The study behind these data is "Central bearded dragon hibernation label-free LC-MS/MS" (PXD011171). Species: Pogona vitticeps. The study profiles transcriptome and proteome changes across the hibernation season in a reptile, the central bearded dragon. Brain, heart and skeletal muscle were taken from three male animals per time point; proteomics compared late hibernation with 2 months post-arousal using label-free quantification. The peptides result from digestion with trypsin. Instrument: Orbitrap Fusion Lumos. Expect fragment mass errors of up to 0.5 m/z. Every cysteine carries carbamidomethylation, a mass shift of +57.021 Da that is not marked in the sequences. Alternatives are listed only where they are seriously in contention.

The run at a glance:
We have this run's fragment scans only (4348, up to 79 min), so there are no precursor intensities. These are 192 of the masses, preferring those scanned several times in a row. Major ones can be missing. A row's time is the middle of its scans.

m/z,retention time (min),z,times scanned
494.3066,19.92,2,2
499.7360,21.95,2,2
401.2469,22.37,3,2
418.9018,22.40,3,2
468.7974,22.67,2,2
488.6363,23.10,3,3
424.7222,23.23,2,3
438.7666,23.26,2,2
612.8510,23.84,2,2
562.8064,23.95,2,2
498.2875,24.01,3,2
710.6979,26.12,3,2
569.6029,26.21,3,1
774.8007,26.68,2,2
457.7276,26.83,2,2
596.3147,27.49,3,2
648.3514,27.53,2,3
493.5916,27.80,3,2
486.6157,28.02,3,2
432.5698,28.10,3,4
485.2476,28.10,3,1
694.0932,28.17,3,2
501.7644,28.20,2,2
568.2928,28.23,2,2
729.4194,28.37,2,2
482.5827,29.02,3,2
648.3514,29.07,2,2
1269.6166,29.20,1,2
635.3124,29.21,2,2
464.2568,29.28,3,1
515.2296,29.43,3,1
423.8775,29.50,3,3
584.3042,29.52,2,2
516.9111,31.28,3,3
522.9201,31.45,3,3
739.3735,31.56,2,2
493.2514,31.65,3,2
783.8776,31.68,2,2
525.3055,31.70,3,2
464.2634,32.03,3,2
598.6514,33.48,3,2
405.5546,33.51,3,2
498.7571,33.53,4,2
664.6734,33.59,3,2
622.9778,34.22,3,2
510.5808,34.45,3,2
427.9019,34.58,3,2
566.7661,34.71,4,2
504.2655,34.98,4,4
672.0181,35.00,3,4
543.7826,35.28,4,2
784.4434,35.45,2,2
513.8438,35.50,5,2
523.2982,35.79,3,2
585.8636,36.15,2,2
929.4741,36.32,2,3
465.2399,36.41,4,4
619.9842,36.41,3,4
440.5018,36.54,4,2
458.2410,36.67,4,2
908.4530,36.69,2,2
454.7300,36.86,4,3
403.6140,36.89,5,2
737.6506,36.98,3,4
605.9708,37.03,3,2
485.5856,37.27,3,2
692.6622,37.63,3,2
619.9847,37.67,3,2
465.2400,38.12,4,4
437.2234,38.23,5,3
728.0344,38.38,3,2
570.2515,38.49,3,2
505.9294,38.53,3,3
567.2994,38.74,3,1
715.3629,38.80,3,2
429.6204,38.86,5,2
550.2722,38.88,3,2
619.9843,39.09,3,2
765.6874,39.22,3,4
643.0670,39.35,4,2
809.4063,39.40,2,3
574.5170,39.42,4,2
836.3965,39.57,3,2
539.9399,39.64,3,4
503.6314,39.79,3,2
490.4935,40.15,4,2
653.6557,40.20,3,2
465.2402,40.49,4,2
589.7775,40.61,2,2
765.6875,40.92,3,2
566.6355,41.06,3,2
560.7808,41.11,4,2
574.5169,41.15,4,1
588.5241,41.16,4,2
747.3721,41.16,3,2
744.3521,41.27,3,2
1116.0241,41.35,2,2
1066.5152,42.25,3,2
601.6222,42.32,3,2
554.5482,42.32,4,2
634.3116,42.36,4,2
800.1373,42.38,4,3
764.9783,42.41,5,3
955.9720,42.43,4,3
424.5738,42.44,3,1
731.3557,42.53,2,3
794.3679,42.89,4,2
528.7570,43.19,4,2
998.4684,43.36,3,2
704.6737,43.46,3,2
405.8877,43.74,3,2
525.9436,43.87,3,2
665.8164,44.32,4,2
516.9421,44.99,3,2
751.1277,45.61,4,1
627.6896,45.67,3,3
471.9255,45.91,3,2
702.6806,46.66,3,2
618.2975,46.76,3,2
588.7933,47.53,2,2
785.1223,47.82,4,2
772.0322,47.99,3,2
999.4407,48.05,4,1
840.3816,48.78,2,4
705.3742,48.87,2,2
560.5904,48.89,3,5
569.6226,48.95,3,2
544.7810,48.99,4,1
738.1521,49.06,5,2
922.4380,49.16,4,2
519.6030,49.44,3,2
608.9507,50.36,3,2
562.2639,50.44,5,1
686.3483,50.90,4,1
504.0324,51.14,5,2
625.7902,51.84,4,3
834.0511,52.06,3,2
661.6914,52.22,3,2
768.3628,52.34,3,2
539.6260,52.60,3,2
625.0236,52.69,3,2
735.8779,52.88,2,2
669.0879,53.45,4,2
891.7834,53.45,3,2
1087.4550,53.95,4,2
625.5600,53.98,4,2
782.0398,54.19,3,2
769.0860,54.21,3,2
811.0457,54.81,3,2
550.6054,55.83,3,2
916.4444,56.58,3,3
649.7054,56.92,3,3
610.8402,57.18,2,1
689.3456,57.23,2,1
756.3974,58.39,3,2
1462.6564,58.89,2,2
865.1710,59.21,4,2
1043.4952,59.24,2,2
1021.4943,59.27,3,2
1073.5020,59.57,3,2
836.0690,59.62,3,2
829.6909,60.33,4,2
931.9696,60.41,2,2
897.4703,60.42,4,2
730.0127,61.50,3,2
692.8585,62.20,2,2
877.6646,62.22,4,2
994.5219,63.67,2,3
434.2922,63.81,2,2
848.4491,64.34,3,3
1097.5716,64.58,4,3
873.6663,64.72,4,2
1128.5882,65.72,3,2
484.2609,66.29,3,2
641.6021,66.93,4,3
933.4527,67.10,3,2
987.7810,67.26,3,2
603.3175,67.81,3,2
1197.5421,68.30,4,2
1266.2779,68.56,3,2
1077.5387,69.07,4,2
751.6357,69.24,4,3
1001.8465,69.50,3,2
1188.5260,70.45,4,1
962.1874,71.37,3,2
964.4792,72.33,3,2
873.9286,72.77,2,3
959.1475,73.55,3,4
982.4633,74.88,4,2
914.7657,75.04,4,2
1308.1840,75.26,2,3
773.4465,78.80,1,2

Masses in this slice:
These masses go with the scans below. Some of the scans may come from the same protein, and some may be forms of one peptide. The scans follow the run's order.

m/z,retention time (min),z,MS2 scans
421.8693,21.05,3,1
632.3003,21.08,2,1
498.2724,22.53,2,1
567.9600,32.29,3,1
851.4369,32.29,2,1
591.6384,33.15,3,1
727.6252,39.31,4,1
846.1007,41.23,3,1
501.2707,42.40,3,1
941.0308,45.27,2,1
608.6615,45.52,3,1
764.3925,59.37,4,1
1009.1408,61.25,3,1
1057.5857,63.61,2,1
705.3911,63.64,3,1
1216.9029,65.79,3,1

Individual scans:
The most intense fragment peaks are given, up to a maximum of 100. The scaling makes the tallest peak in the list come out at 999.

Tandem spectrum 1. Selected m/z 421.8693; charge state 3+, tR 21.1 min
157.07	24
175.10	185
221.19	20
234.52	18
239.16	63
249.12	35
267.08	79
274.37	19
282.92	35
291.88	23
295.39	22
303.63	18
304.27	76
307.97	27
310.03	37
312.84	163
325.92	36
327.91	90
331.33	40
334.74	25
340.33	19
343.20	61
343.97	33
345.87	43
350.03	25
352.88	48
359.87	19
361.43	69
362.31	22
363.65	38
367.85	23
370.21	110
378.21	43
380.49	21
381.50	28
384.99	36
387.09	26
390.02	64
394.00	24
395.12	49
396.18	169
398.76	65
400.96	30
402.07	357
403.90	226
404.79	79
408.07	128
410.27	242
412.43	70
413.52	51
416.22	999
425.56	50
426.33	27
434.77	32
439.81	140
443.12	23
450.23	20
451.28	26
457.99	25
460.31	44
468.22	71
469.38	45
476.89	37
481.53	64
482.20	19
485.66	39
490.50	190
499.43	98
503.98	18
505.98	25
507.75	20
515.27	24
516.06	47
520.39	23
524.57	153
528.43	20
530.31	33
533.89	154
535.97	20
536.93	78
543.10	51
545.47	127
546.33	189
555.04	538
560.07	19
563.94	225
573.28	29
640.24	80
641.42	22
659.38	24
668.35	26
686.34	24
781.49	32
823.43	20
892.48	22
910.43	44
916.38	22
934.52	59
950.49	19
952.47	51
Rank 1: HEEEDRHRR
Assignment confidence: confident, 99%
From: Scaffold attachment factor B1-like isoform X1 (LOC110079251, A0A6J0TMR0)
Interpreted peaks: 175.10 y1; 249.12 b2-H2O; 267.08 b2; 312.84 y4(2+); 370.21 y5(2+); 396.18 b3; 416.22 precursor-H2O(3+); 468.22 y3; 499.43 y7(2+); 545.47 b8(2+); 555.04 y8-H2O(2+); 563.94 y8(2+); 640.24 b5; 641.42 b5+i

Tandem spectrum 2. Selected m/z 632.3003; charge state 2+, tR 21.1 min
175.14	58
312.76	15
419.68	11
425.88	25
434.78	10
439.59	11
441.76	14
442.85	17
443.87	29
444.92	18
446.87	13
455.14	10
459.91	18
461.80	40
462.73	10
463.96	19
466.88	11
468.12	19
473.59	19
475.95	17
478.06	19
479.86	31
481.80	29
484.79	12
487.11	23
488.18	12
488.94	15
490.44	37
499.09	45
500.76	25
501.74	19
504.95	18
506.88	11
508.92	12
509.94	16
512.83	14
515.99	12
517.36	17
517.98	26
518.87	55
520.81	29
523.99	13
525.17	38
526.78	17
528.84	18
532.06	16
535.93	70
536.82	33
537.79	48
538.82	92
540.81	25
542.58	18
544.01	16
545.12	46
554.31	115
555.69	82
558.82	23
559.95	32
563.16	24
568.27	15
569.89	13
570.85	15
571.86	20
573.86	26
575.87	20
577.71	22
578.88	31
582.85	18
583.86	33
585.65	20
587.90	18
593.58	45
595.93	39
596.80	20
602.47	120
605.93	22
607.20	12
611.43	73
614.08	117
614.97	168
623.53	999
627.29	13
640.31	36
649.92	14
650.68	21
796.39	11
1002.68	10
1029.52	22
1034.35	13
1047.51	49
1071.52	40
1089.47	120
Rank 1: HEEEDRHRR
Assignment confidence: probable, 95%
From: Scaffold attachment factor B1-like isoform X1 (LOC110079251, A0A6J0TMR0)
Interpreted peaks: 175.14 y1; 525.17 b4; 623.53 precursor-H2O(2+); 640.31 b5; 1071.52 b8-H2O; 1089.47 b8

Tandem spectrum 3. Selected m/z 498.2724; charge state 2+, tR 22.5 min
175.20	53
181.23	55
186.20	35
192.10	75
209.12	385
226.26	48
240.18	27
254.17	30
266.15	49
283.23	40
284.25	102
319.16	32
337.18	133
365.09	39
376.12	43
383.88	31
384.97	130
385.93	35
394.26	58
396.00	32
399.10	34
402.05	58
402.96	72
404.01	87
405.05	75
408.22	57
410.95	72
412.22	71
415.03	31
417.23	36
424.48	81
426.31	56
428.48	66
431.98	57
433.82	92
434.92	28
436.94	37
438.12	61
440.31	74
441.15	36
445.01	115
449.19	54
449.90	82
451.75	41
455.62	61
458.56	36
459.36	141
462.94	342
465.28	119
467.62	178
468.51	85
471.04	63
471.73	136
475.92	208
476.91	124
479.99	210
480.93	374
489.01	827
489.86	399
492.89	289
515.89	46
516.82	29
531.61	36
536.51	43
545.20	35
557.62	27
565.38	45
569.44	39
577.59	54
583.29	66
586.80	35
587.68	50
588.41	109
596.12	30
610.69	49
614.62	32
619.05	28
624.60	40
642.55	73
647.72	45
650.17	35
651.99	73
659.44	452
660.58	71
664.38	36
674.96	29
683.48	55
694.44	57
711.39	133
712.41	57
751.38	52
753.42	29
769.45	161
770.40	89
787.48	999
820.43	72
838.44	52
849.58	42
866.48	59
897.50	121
Rank 1: no peptide assigned

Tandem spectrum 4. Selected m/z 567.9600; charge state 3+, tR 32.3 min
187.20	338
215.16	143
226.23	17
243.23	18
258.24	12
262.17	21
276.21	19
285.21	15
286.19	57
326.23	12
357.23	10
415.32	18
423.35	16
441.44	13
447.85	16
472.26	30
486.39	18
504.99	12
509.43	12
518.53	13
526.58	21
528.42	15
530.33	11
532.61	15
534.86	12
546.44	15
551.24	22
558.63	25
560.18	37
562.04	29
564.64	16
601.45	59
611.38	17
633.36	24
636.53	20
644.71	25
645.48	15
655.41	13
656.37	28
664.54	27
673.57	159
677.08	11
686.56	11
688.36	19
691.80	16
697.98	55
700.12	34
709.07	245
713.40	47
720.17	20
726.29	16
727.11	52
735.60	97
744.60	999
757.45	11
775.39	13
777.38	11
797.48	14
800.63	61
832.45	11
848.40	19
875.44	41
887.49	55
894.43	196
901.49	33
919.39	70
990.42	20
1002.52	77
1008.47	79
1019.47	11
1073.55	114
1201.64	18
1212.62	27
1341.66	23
Rank 1: TLAAGSKADSSGSPPVEK
Assignment confidence: confident, 99%
From: NADH dehydrogenase [ubiquinone] 1 alpha subcomplex subunit 7 (NDUFA7, A0A6J0SJM1)
Interpreted peaks: 187.20 a2; 215.16 b2; 286.19 b3; 472.26 y4; 551.24 y5-H2O; 562.04 precursor-H2O(3+); 644.71 y13(2+); 656.37 y6; 673.57 y14(2+); 709.07 y15(2+); 713.40 y7; 735.60 y16-H2O(2+); 744.60 y16(2+); 887.49 y9; 1002.52 y10; 1073.55 y11; 1201.64 y12; 1212.62 b14-H2O

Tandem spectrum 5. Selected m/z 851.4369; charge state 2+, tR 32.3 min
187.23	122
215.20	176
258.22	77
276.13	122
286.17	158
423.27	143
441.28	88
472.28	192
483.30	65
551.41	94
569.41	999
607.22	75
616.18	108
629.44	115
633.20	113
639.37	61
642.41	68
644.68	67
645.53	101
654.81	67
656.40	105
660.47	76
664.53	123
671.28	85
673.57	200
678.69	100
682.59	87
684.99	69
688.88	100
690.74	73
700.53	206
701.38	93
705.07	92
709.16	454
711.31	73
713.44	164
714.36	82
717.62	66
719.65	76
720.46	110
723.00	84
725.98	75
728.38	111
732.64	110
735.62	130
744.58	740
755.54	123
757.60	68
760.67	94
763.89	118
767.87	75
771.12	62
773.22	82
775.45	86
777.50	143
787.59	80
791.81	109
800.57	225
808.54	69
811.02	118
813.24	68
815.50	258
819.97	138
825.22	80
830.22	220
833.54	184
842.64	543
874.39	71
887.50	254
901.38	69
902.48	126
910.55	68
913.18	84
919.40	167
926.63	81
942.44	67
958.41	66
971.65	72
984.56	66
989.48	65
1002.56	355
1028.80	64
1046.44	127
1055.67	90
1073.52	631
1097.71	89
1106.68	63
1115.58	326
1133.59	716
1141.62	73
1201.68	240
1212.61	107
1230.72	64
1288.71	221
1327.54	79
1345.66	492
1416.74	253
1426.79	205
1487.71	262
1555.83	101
The same neutral mass as scan 4, at another charge and at about the same time. The peaks in common include scan 4's y7, y9, y10, y11, y12, y14(2+), y15(2+) and y16(2+).
Rank 1: TLAAGSKADSSGSPPVEK
Assignment confidence: confident, 99%
From: NADH dehydrogenase [ubiquinone] 1 alpha subcomplex subunit 7 (NDUFA7, A0A6J0SJM1)
Interpreted peaks: 187.23 a2; 215.20 b2; 276.13 y2; 286.17 b3; 472.28 y4; 483.30 b6-H2O; 551.41 y5-H2O; 569.41 y5; 629.44 b7; 639.37 y6-NH3; 656.40 y6; 664.53 b15(2+) or y14-H2O(2+); 673.57 y14(2+); 700.53 b8; 701.38 b8+i; 709.16 y15(2+); 713.44 y7; 714.36 y7+i; 744.58 y16(2+); 800.57 y8; 815.50 b9; 842.64 precursor-H2O(2+); 887.50 y9; 902.48 b10; 971.65 b11-H2O; 984.56 y10-H2O; 989.48 b11; 1002.56 y10; 1046.44 b12; 1073.52 y11; 1115.58 b13-H2O; 1133.59 b13; 1201.68 y12; 1212.61 b14-H2O; 1230.72 b14; 1288.71 y13; 1345.66 y14; 1416.74 y15; 1426.79 b16; 1487.71 y16; 1555.83 b17

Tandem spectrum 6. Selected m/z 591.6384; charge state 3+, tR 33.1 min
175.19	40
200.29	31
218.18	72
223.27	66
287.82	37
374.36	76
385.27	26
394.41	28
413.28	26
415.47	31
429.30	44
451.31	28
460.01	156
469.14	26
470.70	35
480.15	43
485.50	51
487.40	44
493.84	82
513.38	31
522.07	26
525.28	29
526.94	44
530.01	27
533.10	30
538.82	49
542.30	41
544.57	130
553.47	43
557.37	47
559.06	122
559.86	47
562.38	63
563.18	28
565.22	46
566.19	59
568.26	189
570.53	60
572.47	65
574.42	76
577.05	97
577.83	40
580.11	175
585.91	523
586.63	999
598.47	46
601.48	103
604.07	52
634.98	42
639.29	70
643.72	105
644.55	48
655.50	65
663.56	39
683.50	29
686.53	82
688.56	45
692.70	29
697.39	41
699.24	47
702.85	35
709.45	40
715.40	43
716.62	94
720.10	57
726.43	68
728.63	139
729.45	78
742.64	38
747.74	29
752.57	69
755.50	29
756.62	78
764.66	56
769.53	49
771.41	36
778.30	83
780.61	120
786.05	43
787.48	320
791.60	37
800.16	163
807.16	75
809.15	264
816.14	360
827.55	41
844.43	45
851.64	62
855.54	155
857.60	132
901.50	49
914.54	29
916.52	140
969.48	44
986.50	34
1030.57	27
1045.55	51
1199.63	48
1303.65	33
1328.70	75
Rank 1: AAAKKEEEEGENLGVAK
Assignment confidence: confident, 99%
From: Scaffold attachment factor B1-like isoform X1 (LOC110079251, A0A6J0TMR0)
Interpreted peaks: 218.18 y2; 374.36 y4; 394.41 y8(2+); 487.40 y5; 493.84 b9(2+); 544.57 y15(3+); 568.26 y16(3+); 585.91 precursor-H2O(3+); 586.63 b11(2+); 601.48 y6; 643.72 b12(2+) or y12-H2O(2+); 716.62 y13(2+); 728.63 b7; 729.45 b7+i; 778.30 b15(2+); 780.61 y14(2+); 787.48 y8; 816.14 y15(2+); 851.64 y16(2+); 857.60 b8; 916.52 y9; 986.50 b9; 1045.55 y10; 1303.65 y12

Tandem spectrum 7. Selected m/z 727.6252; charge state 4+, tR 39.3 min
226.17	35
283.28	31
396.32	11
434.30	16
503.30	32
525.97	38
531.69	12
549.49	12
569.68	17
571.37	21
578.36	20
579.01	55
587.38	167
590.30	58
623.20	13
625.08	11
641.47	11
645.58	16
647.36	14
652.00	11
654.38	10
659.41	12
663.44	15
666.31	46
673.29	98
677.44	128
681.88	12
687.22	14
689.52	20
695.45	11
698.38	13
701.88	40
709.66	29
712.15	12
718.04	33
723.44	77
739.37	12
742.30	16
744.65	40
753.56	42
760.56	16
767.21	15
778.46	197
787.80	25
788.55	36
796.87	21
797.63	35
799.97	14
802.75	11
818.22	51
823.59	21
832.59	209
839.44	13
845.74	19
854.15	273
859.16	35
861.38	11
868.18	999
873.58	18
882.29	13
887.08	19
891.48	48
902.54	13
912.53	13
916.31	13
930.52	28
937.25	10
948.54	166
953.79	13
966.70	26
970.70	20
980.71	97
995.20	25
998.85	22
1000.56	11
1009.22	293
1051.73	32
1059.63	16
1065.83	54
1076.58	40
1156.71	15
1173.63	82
Rank 1: TNRAQPQAPRQQESAAPQGLTSSTLNR
Assignment confidence: confident, 98%
From: Endothelial cell-selective adhesion molecule (ESAM, A0ABM5EP72)
Interpreted peaks: 503.30 y4; 571.37 b5; 587.38 y11(2+); 590.30 y5; 673.29 b19(3+); 677.44 y6; 701.88 y14(2+); 753.56 b13(2+); 778.46 y7; 796.87 b14(2+); 832.59 b15(2+); 868.18 b16(2+); 891.48 y8; 930.52 y9-H2O; 948.54 y9; 980.71 b18(2+); 1009.22 b19(2+); 1076.58 y10; 1173.63 y11

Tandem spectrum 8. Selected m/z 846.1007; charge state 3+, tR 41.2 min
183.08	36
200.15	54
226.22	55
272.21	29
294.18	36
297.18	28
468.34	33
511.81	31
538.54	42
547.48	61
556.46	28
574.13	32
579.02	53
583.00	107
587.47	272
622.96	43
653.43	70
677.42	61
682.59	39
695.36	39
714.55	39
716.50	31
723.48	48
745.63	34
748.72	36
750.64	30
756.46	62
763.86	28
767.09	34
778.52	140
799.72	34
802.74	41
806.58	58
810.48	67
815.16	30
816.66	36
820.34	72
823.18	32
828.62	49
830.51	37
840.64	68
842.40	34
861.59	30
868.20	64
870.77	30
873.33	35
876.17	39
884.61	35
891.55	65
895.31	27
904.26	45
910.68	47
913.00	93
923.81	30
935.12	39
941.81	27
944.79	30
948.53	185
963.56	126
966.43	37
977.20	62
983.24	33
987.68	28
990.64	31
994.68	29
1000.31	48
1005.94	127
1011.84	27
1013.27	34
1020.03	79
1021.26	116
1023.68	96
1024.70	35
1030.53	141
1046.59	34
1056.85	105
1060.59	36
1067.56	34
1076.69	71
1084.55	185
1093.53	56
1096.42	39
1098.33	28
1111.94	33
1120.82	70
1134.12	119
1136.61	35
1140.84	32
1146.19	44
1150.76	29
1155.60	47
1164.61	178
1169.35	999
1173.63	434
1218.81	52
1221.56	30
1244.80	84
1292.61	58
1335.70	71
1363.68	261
Compared with scan 7, this peptide measures about 371.19 Da lighter. The peaks in common include scan 7's y6, y7, y8, y9, y10, y11 and y11(2+). Moved by the same mass: scan 7's b5 to 200.15 (b2 here).
Rank 1: AQPQAPRQQESAAPQGLTSSTLNR
Assignment confidence: confident, 99%
From: Endothelial cell-selective adhesion molecule (ESAM, A0ABM5EP72)
Interpreted peaks: 200.15 b2; 297.18 b3; 587.47 y11(2+); 622.96 y12(2+); 677.42 y6; 778.52 y7; 830.51 y16(2+); 891.55 y8; 948.53 y9; 963.56 y18-H2O(2+); 1021.26 y19(2+); 1056.85 y20(2+); 1076.69 y10; 1120.82 y21(2+); 1169.35 y22(2+); 1173.63 y11; 1221.56 b11; 1244.80 y12; 1292.61 b12; 1363.68 b13

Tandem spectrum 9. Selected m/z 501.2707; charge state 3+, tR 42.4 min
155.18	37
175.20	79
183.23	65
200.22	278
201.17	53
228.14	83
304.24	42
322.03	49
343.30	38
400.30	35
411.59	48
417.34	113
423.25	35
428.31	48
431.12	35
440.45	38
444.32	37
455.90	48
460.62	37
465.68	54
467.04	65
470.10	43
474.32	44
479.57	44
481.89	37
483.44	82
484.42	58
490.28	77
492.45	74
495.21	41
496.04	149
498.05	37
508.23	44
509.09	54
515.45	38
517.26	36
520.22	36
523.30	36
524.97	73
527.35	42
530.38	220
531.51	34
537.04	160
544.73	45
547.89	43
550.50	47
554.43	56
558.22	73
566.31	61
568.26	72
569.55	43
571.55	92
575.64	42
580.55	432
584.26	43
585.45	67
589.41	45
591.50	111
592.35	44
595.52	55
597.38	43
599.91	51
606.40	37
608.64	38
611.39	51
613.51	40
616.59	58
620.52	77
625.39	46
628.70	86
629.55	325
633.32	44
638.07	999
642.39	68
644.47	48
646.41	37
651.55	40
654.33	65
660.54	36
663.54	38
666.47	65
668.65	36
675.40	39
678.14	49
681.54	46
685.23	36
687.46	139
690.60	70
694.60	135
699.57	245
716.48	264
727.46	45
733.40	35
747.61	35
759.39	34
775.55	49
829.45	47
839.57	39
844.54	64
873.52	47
Rank 1: NLDSGGNKSVLLER
Assignment confidence: confident, 99%
From: Scaffold attachment factor B1-like isoform X1 (LOC110079251, A0A6J0TMR0)
Interpreted peaks: 175.20 y1; 200.22 a2; 228.14 b2; 304.24 y2; 343.30 b3; 417.34 y3; 530.38 y4; 531.51 y4+i; 537.04 y10(2+); 571.55 y11-H2O(2+); 580.55 y11(2+); 629.55 y5; 638.07 y12(2+); 694.60 y13(2+); 716.48 y6; 844.54 y7; 873.52 b9

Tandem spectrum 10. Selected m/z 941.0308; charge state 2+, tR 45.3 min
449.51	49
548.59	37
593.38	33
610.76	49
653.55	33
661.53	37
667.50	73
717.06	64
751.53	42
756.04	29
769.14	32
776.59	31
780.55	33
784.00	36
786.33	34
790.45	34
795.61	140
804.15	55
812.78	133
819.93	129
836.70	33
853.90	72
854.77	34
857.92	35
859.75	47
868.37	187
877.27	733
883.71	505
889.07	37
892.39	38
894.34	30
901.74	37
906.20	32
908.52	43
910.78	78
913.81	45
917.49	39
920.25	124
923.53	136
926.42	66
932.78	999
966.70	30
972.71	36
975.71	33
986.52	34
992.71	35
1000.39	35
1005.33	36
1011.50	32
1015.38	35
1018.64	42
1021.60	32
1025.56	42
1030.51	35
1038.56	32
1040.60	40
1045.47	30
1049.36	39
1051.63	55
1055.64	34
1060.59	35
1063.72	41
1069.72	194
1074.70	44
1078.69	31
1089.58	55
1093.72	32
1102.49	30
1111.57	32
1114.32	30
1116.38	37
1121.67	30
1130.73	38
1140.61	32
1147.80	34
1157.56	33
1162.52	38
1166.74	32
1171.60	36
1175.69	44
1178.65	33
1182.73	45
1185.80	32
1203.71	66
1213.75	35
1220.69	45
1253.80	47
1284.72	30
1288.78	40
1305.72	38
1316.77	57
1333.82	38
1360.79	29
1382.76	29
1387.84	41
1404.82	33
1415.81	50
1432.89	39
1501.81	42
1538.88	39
Rank 1: DARREALPPTIIVSSQK
Assignment confidence: confident, 99%
From: NADH dehydrogenase [ubiquinone] 1 alpha subcomplex subunit 7 (NDUFA7, A0A6J0SJM1)
Interpreted peaks: 449.51 y4; 548.59 y5; 661.53 y6; 795.61 b7-NH3; 812.78 b7; 868.37 b16(2+); 883.71 y16(2+); 972.71 y9; 1069.72 y10; 1203.71 b11-NH3; 1220.69 b11; 1253.80 y12; 1333.82 b12; 1432.89 b13

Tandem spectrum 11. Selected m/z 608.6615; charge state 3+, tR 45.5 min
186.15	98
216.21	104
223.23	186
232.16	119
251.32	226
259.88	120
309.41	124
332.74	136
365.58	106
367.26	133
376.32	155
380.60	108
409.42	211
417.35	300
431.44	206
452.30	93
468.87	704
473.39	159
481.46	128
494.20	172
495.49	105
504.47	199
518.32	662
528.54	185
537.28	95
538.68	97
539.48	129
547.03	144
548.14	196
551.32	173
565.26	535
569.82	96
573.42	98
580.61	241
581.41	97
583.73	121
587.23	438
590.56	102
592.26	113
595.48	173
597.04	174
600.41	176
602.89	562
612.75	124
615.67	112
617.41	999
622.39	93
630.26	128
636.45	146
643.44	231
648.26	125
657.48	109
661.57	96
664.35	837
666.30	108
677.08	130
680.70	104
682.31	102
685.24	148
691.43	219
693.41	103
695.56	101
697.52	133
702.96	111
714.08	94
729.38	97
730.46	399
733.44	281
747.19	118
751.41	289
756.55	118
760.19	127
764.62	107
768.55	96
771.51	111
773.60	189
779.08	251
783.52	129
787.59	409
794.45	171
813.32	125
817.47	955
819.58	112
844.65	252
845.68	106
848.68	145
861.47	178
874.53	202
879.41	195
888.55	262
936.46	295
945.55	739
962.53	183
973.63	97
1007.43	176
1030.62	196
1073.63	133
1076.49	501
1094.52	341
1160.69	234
Rank 1: HIQN[Deamidated]AVSQGASIVTGGKR
Assignment confidence: likely, 65%
Also possible: HIQ[Deamidated]NAVSQGASIVTGGKR - unlikely, 35%
Too few site-determining ions to place the modification firmly.
From: Succinate-semialdehyde dehydrogenase (ALDH5A1, A0A6J0SLG5)
Interpreted peaks under the best match: 332.74 b6(2+); 376.32 b7(2+); 417.35 y4; 468.87 b9(2+); 473.39 y10(2+); 494.20 b4; 504.47 b10(2+); 518.32 y5; 537.28 y11(2+) or a5; 565.26 b5; 600.41 y6-NH3; 602.89 precursor-H2O(3+); 617.41 y6; 664.35 b6; 730.46 y7; 751.41 b7; 787.59 y16(2+); 817.47 y8; 861.47 b8-H2O; 879.41 b8; 888.55 y9; 936.46 b9; 945.55 y10; 1007.43 b10; 1073.63 y11; 1076.49 b11-H2O; 1094.52 b11; 1160.69 y12

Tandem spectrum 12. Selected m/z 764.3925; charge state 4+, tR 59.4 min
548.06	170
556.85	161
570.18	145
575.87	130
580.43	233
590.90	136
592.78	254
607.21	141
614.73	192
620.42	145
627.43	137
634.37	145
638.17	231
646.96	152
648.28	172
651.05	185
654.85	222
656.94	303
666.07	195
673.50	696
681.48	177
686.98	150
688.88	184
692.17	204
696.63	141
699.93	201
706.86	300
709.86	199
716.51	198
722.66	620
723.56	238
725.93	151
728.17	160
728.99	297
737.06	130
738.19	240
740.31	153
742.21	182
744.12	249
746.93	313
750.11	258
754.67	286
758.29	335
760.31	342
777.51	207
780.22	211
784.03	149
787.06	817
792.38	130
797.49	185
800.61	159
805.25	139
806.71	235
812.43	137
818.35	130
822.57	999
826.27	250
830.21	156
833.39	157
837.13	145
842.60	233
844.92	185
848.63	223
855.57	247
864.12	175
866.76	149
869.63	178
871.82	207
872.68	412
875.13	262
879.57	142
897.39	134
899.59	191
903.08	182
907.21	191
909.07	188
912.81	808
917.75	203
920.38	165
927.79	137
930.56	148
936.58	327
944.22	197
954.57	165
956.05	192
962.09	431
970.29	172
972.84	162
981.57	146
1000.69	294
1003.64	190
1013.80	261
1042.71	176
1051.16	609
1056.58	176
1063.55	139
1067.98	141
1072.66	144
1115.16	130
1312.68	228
Rank 1: ATFPVRNPATGAEVAQVADCGVAEARAAVR
Assignment confidence: probable, 90%
From: Succinate-semialdehyde dehydrogenase (ALDH5A1, A0A6J0SLG5)
Interpreted peaks: 656.94 b13(2+); 673.50 y13(2+); 706.86 b14(2+); 787.06 y15(2+); 822.57 y16(2+); 855.57 b17(2+) or a8; 912.81 y27(3+); 936.58 y18(2+); 954.57 b9; 1000.69 y20(2+); 1051.16 y21(2+); 1312.68 b13

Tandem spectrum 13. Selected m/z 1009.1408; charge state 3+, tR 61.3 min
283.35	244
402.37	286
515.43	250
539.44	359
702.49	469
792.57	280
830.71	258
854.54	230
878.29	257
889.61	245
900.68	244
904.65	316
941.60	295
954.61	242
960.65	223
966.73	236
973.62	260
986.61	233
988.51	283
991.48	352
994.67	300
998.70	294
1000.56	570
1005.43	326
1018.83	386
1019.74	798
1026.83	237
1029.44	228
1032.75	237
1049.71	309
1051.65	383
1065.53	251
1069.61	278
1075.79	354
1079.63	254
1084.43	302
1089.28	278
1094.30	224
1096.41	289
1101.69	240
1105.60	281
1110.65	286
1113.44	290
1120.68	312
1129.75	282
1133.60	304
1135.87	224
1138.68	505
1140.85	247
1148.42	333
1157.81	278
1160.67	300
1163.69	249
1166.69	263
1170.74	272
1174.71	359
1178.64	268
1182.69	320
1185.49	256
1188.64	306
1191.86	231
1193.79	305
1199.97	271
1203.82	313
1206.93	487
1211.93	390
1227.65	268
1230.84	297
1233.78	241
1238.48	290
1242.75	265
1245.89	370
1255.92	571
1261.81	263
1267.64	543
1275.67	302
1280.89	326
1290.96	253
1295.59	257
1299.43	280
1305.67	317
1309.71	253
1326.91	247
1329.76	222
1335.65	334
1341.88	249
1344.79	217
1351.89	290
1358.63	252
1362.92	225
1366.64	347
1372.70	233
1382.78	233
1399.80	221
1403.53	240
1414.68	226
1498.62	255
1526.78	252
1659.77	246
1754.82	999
Rank 1: SGDAAIVDM[Oxidation]IPGKPMCVESFSDYPPLGR
Assignment confidence: confident, 99%
From: a variant or close relative of Elongation factor 1-alpha (EEF1A2, A0ABM5G5B4)
Interpreted peaks: 402.37 b5; 515.43 b6; 539.44 y5; 702.49 y6; 830.71 b16(2+); 878.29 y15(2+); 904.65 y8; 1018.83 y18(2+); 1051.65 y9; 1075.79 y19(2+); 1138.68 y10; 1206.93 y21(2+); 1267.64 y11; 1366.64 y12; 1526.78 y13; 1659.77 b16; 1754.82 y15

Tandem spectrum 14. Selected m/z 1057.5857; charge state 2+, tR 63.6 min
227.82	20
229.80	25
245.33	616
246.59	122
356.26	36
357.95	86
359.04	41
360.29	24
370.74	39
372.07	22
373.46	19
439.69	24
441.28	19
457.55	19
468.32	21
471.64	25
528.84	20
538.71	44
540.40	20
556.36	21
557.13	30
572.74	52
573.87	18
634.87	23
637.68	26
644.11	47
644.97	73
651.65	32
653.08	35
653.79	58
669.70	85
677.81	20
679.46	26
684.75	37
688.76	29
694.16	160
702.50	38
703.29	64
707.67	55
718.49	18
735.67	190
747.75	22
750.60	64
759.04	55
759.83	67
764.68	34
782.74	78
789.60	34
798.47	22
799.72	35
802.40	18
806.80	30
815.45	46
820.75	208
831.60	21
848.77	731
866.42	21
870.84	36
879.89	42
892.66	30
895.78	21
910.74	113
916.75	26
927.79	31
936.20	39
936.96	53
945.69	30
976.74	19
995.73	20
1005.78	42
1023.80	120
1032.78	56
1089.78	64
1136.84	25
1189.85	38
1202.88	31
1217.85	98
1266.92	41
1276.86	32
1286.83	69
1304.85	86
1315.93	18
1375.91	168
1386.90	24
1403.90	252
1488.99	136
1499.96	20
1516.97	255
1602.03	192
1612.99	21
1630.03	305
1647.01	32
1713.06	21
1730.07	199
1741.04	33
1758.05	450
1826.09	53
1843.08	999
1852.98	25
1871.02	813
Rank 1: SRNITYLPSGQSVLLQLPQ
Assignment confidence: probable, 85%
Also possible: SNRITYLPSGQSVLLQLPQ - unlikely, 15%
The order of two neighbouring residues is in doubt.
From: Prohibitin (PHB1, A0A6J0VCA7)
Interpreted peaks under the best match: 468.32 y4-NH3; 707.67 a6; 718.49 b6-NH3; 735.67 b6; 820.75 a7; 831.60 b7-NH3; 848.77 b7; 927.79 b8-H2O; 945.69 b8; 1032.78 b9; 1089.78 b10; 1189.85 a11; 1217.85 b11; 1266.92 y12; 1276.86 a12; 1286.83 b12-H2O; 1304.85 b12; 1375.91 a13; 1386.90 b13-NH3; 1403.90 b13; 1488.99 a14; 1499.96 b14-NH3; 1516.97 b14; 1602.03 a15; 1612.99 b15-NH3; 1630.03 b15; 1730.07 a16; 1741.04 b16-NH3; 1758.05 b16; 1871.02 y17

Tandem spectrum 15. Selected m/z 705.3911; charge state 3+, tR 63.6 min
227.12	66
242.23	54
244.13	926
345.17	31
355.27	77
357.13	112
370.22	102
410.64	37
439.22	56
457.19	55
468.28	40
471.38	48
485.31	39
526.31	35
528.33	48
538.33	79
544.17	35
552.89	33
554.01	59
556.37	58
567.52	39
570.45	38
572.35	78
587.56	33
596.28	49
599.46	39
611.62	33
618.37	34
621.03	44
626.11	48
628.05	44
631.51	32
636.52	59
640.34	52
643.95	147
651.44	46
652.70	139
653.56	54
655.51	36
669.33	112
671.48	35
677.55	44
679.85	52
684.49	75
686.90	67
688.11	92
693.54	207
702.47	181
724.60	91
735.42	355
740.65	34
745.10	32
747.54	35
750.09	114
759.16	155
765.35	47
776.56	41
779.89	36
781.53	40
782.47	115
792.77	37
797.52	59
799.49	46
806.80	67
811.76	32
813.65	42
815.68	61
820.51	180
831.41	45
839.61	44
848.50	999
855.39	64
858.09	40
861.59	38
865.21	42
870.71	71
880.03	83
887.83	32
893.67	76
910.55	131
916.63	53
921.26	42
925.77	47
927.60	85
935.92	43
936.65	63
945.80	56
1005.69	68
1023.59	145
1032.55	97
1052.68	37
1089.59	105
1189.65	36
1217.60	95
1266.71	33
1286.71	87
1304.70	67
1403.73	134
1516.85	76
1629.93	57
Same neutral mass as scan 14, in a different charge state and at about the same time. Recurring here: scan 14's b9, b10, b11, b12, b13, b14, b15 and y12.
Rank 1: SRNITYLPSGQSVLLQLPQ
Assignment confidence: confident, 99%
From: Prohibitin (PHB1, A0A6J0VCA7)
Interpreted peaks: 244.13 y2 or b2; 357.13 y3; 468.28 y4-NH3; 471.38 b4; 485.31 y4; 572.35 b5; 643.95 b12-H2O(2+); 652.70 b12(2+); 693.54 b13-H2O(2+); 702.47 b13(2+); 735.42 b6; 750.09 b14-H2O(2+); 759.16 b14(2+); 820.51 a7; 831.41 b7-NH3; 848.50 b7; 1032.55 b9; 1089.59 b10; 1217.60 b11; 1266.71 y12; 1286.71 b12-H2O; 1304.70 b12; 1403.73 b13; 1516.85 b14; 1629.93 b15

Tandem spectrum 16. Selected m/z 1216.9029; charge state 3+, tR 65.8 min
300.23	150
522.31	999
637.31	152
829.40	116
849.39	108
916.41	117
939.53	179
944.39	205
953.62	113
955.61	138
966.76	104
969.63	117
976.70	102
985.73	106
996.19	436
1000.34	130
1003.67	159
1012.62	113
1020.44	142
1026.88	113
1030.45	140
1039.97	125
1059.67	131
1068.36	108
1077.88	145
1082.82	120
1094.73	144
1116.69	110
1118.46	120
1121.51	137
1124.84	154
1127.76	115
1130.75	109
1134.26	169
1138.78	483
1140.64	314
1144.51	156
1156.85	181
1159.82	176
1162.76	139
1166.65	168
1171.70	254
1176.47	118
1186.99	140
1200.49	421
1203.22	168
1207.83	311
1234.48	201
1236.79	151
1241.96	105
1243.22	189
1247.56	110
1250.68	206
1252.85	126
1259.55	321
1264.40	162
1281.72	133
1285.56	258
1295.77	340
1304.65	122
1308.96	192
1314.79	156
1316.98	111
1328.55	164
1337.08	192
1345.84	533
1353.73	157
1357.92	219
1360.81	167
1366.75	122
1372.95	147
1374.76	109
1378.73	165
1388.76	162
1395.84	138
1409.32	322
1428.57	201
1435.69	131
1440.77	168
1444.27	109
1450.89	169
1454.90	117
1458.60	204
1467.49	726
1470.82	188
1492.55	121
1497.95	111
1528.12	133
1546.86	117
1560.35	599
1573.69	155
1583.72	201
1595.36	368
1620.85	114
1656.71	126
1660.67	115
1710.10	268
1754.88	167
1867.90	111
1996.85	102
Rank 1: TEPMAWNETAELGLDIGAQGEPLGYRPDDPSYR
Assignment confidence: probable, 90%
From: Catenin beta-1 isoform X1 (CTNNB1, A0A6J0UYI3)
Interpreted peaks: 300.23 a3; 522.31 y4; 637.31 y5; 849.39 y7; 939.53 y17(2+); 996.19 y18(2+); 1138.78 y21(2+); 1140.64 y31(3+); 1259.55 y23(2+); 1345.84 y25(2+); 1435.69 y12; 1467.49 y27(2+); 1497.95 b28-H2O(2+); 1560.35 y28(2+); 1595.36 y29(2+); 1656.71 b31(2+); 1710.10 y31(2+)

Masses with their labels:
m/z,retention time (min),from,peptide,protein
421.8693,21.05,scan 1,HEEEDRHRR,Scaffold attachment factor B1-like isoform X1 (A0A6J0TMR0)
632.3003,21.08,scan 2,HEEEDRHRR,Scaffold attachment factor B1-like isoform X1 (A0A6J0TMR0)
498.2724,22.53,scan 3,unassigned,-
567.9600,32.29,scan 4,TLAAGSKADSSGSPPVEK,NDUFA7
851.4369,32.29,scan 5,TLAAGSKADSSGSPPVEK,NDUFA7
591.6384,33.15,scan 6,AAAKKEEEEGENLGVAK,Scaffold attachment factor B1-like isoform X1 (A0A6J0TMR0)
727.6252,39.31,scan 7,TNRAQPQAPRQQESAAPQGLTSSTLNR,ESAM
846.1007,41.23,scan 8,AQPQAPRQQESAAPQGLTSSTLNR,ESAM
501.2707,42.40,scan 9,NLDSGGNKSVLLER,Scaffold attachment factor B1-like isoform X1 (A0A6J0TMR0)
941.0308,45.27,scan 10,DARREALPPTIIVSSQK,NDUFA7
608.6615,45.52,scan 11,HIQN[Deamidated]AVSQGASIVTGGKR (site uncertain),ALDH5A1
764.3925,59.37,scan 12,ATFPVRNPATGAEVAQVADCGVAEARAAVR,ALDH5A1
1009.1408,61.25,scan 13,SGDAAIVDM[Oxidation]IPGKPMCVESFSDYPPLGR,a variant or close relative of EEF1A2
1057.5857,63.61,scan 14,SRNITYLPSGQSVLLQLPQ,PHB1
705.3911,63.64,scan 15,SRNITYLPSGQSVLLQLPQ,PHB1
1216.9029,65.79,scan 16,TEPMAWNETAELGLDIGAQGEPLGYRPDDPSYR,CTNNB1

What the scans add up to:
- Scans 1, 2, 6 and 9: 3 peptides of Scaffold attachment factor B1-like isoform X1 (LOC110079251, A0A6J0TMR0). These scans cover residues 88-101, 340-356 and 673-681 of its 967 residues.
- Scans 4, 5 and 10: 2 peptides of NADH dehydrogenase [ubiquinone] 1 alpha subcomplex subunit 7 (NDUFA7, A0A6J0SJM1). These scans cover residues 58-92 of its 113 residues.
- Scans 7 and 8: 2 peptides of Endothelial cell-selective adhesion molecule (ESAM, A0ABM5EP72). These scans cover residues 389-415 of its 433 residues.
- Scans 11 and 12: 2 peptides of Succinate-semialdehyde dehydrogenase (ALDH5A1, A0A6J0SLG5). These scans cover residues 66-95 and 387-404 of its 527 residues.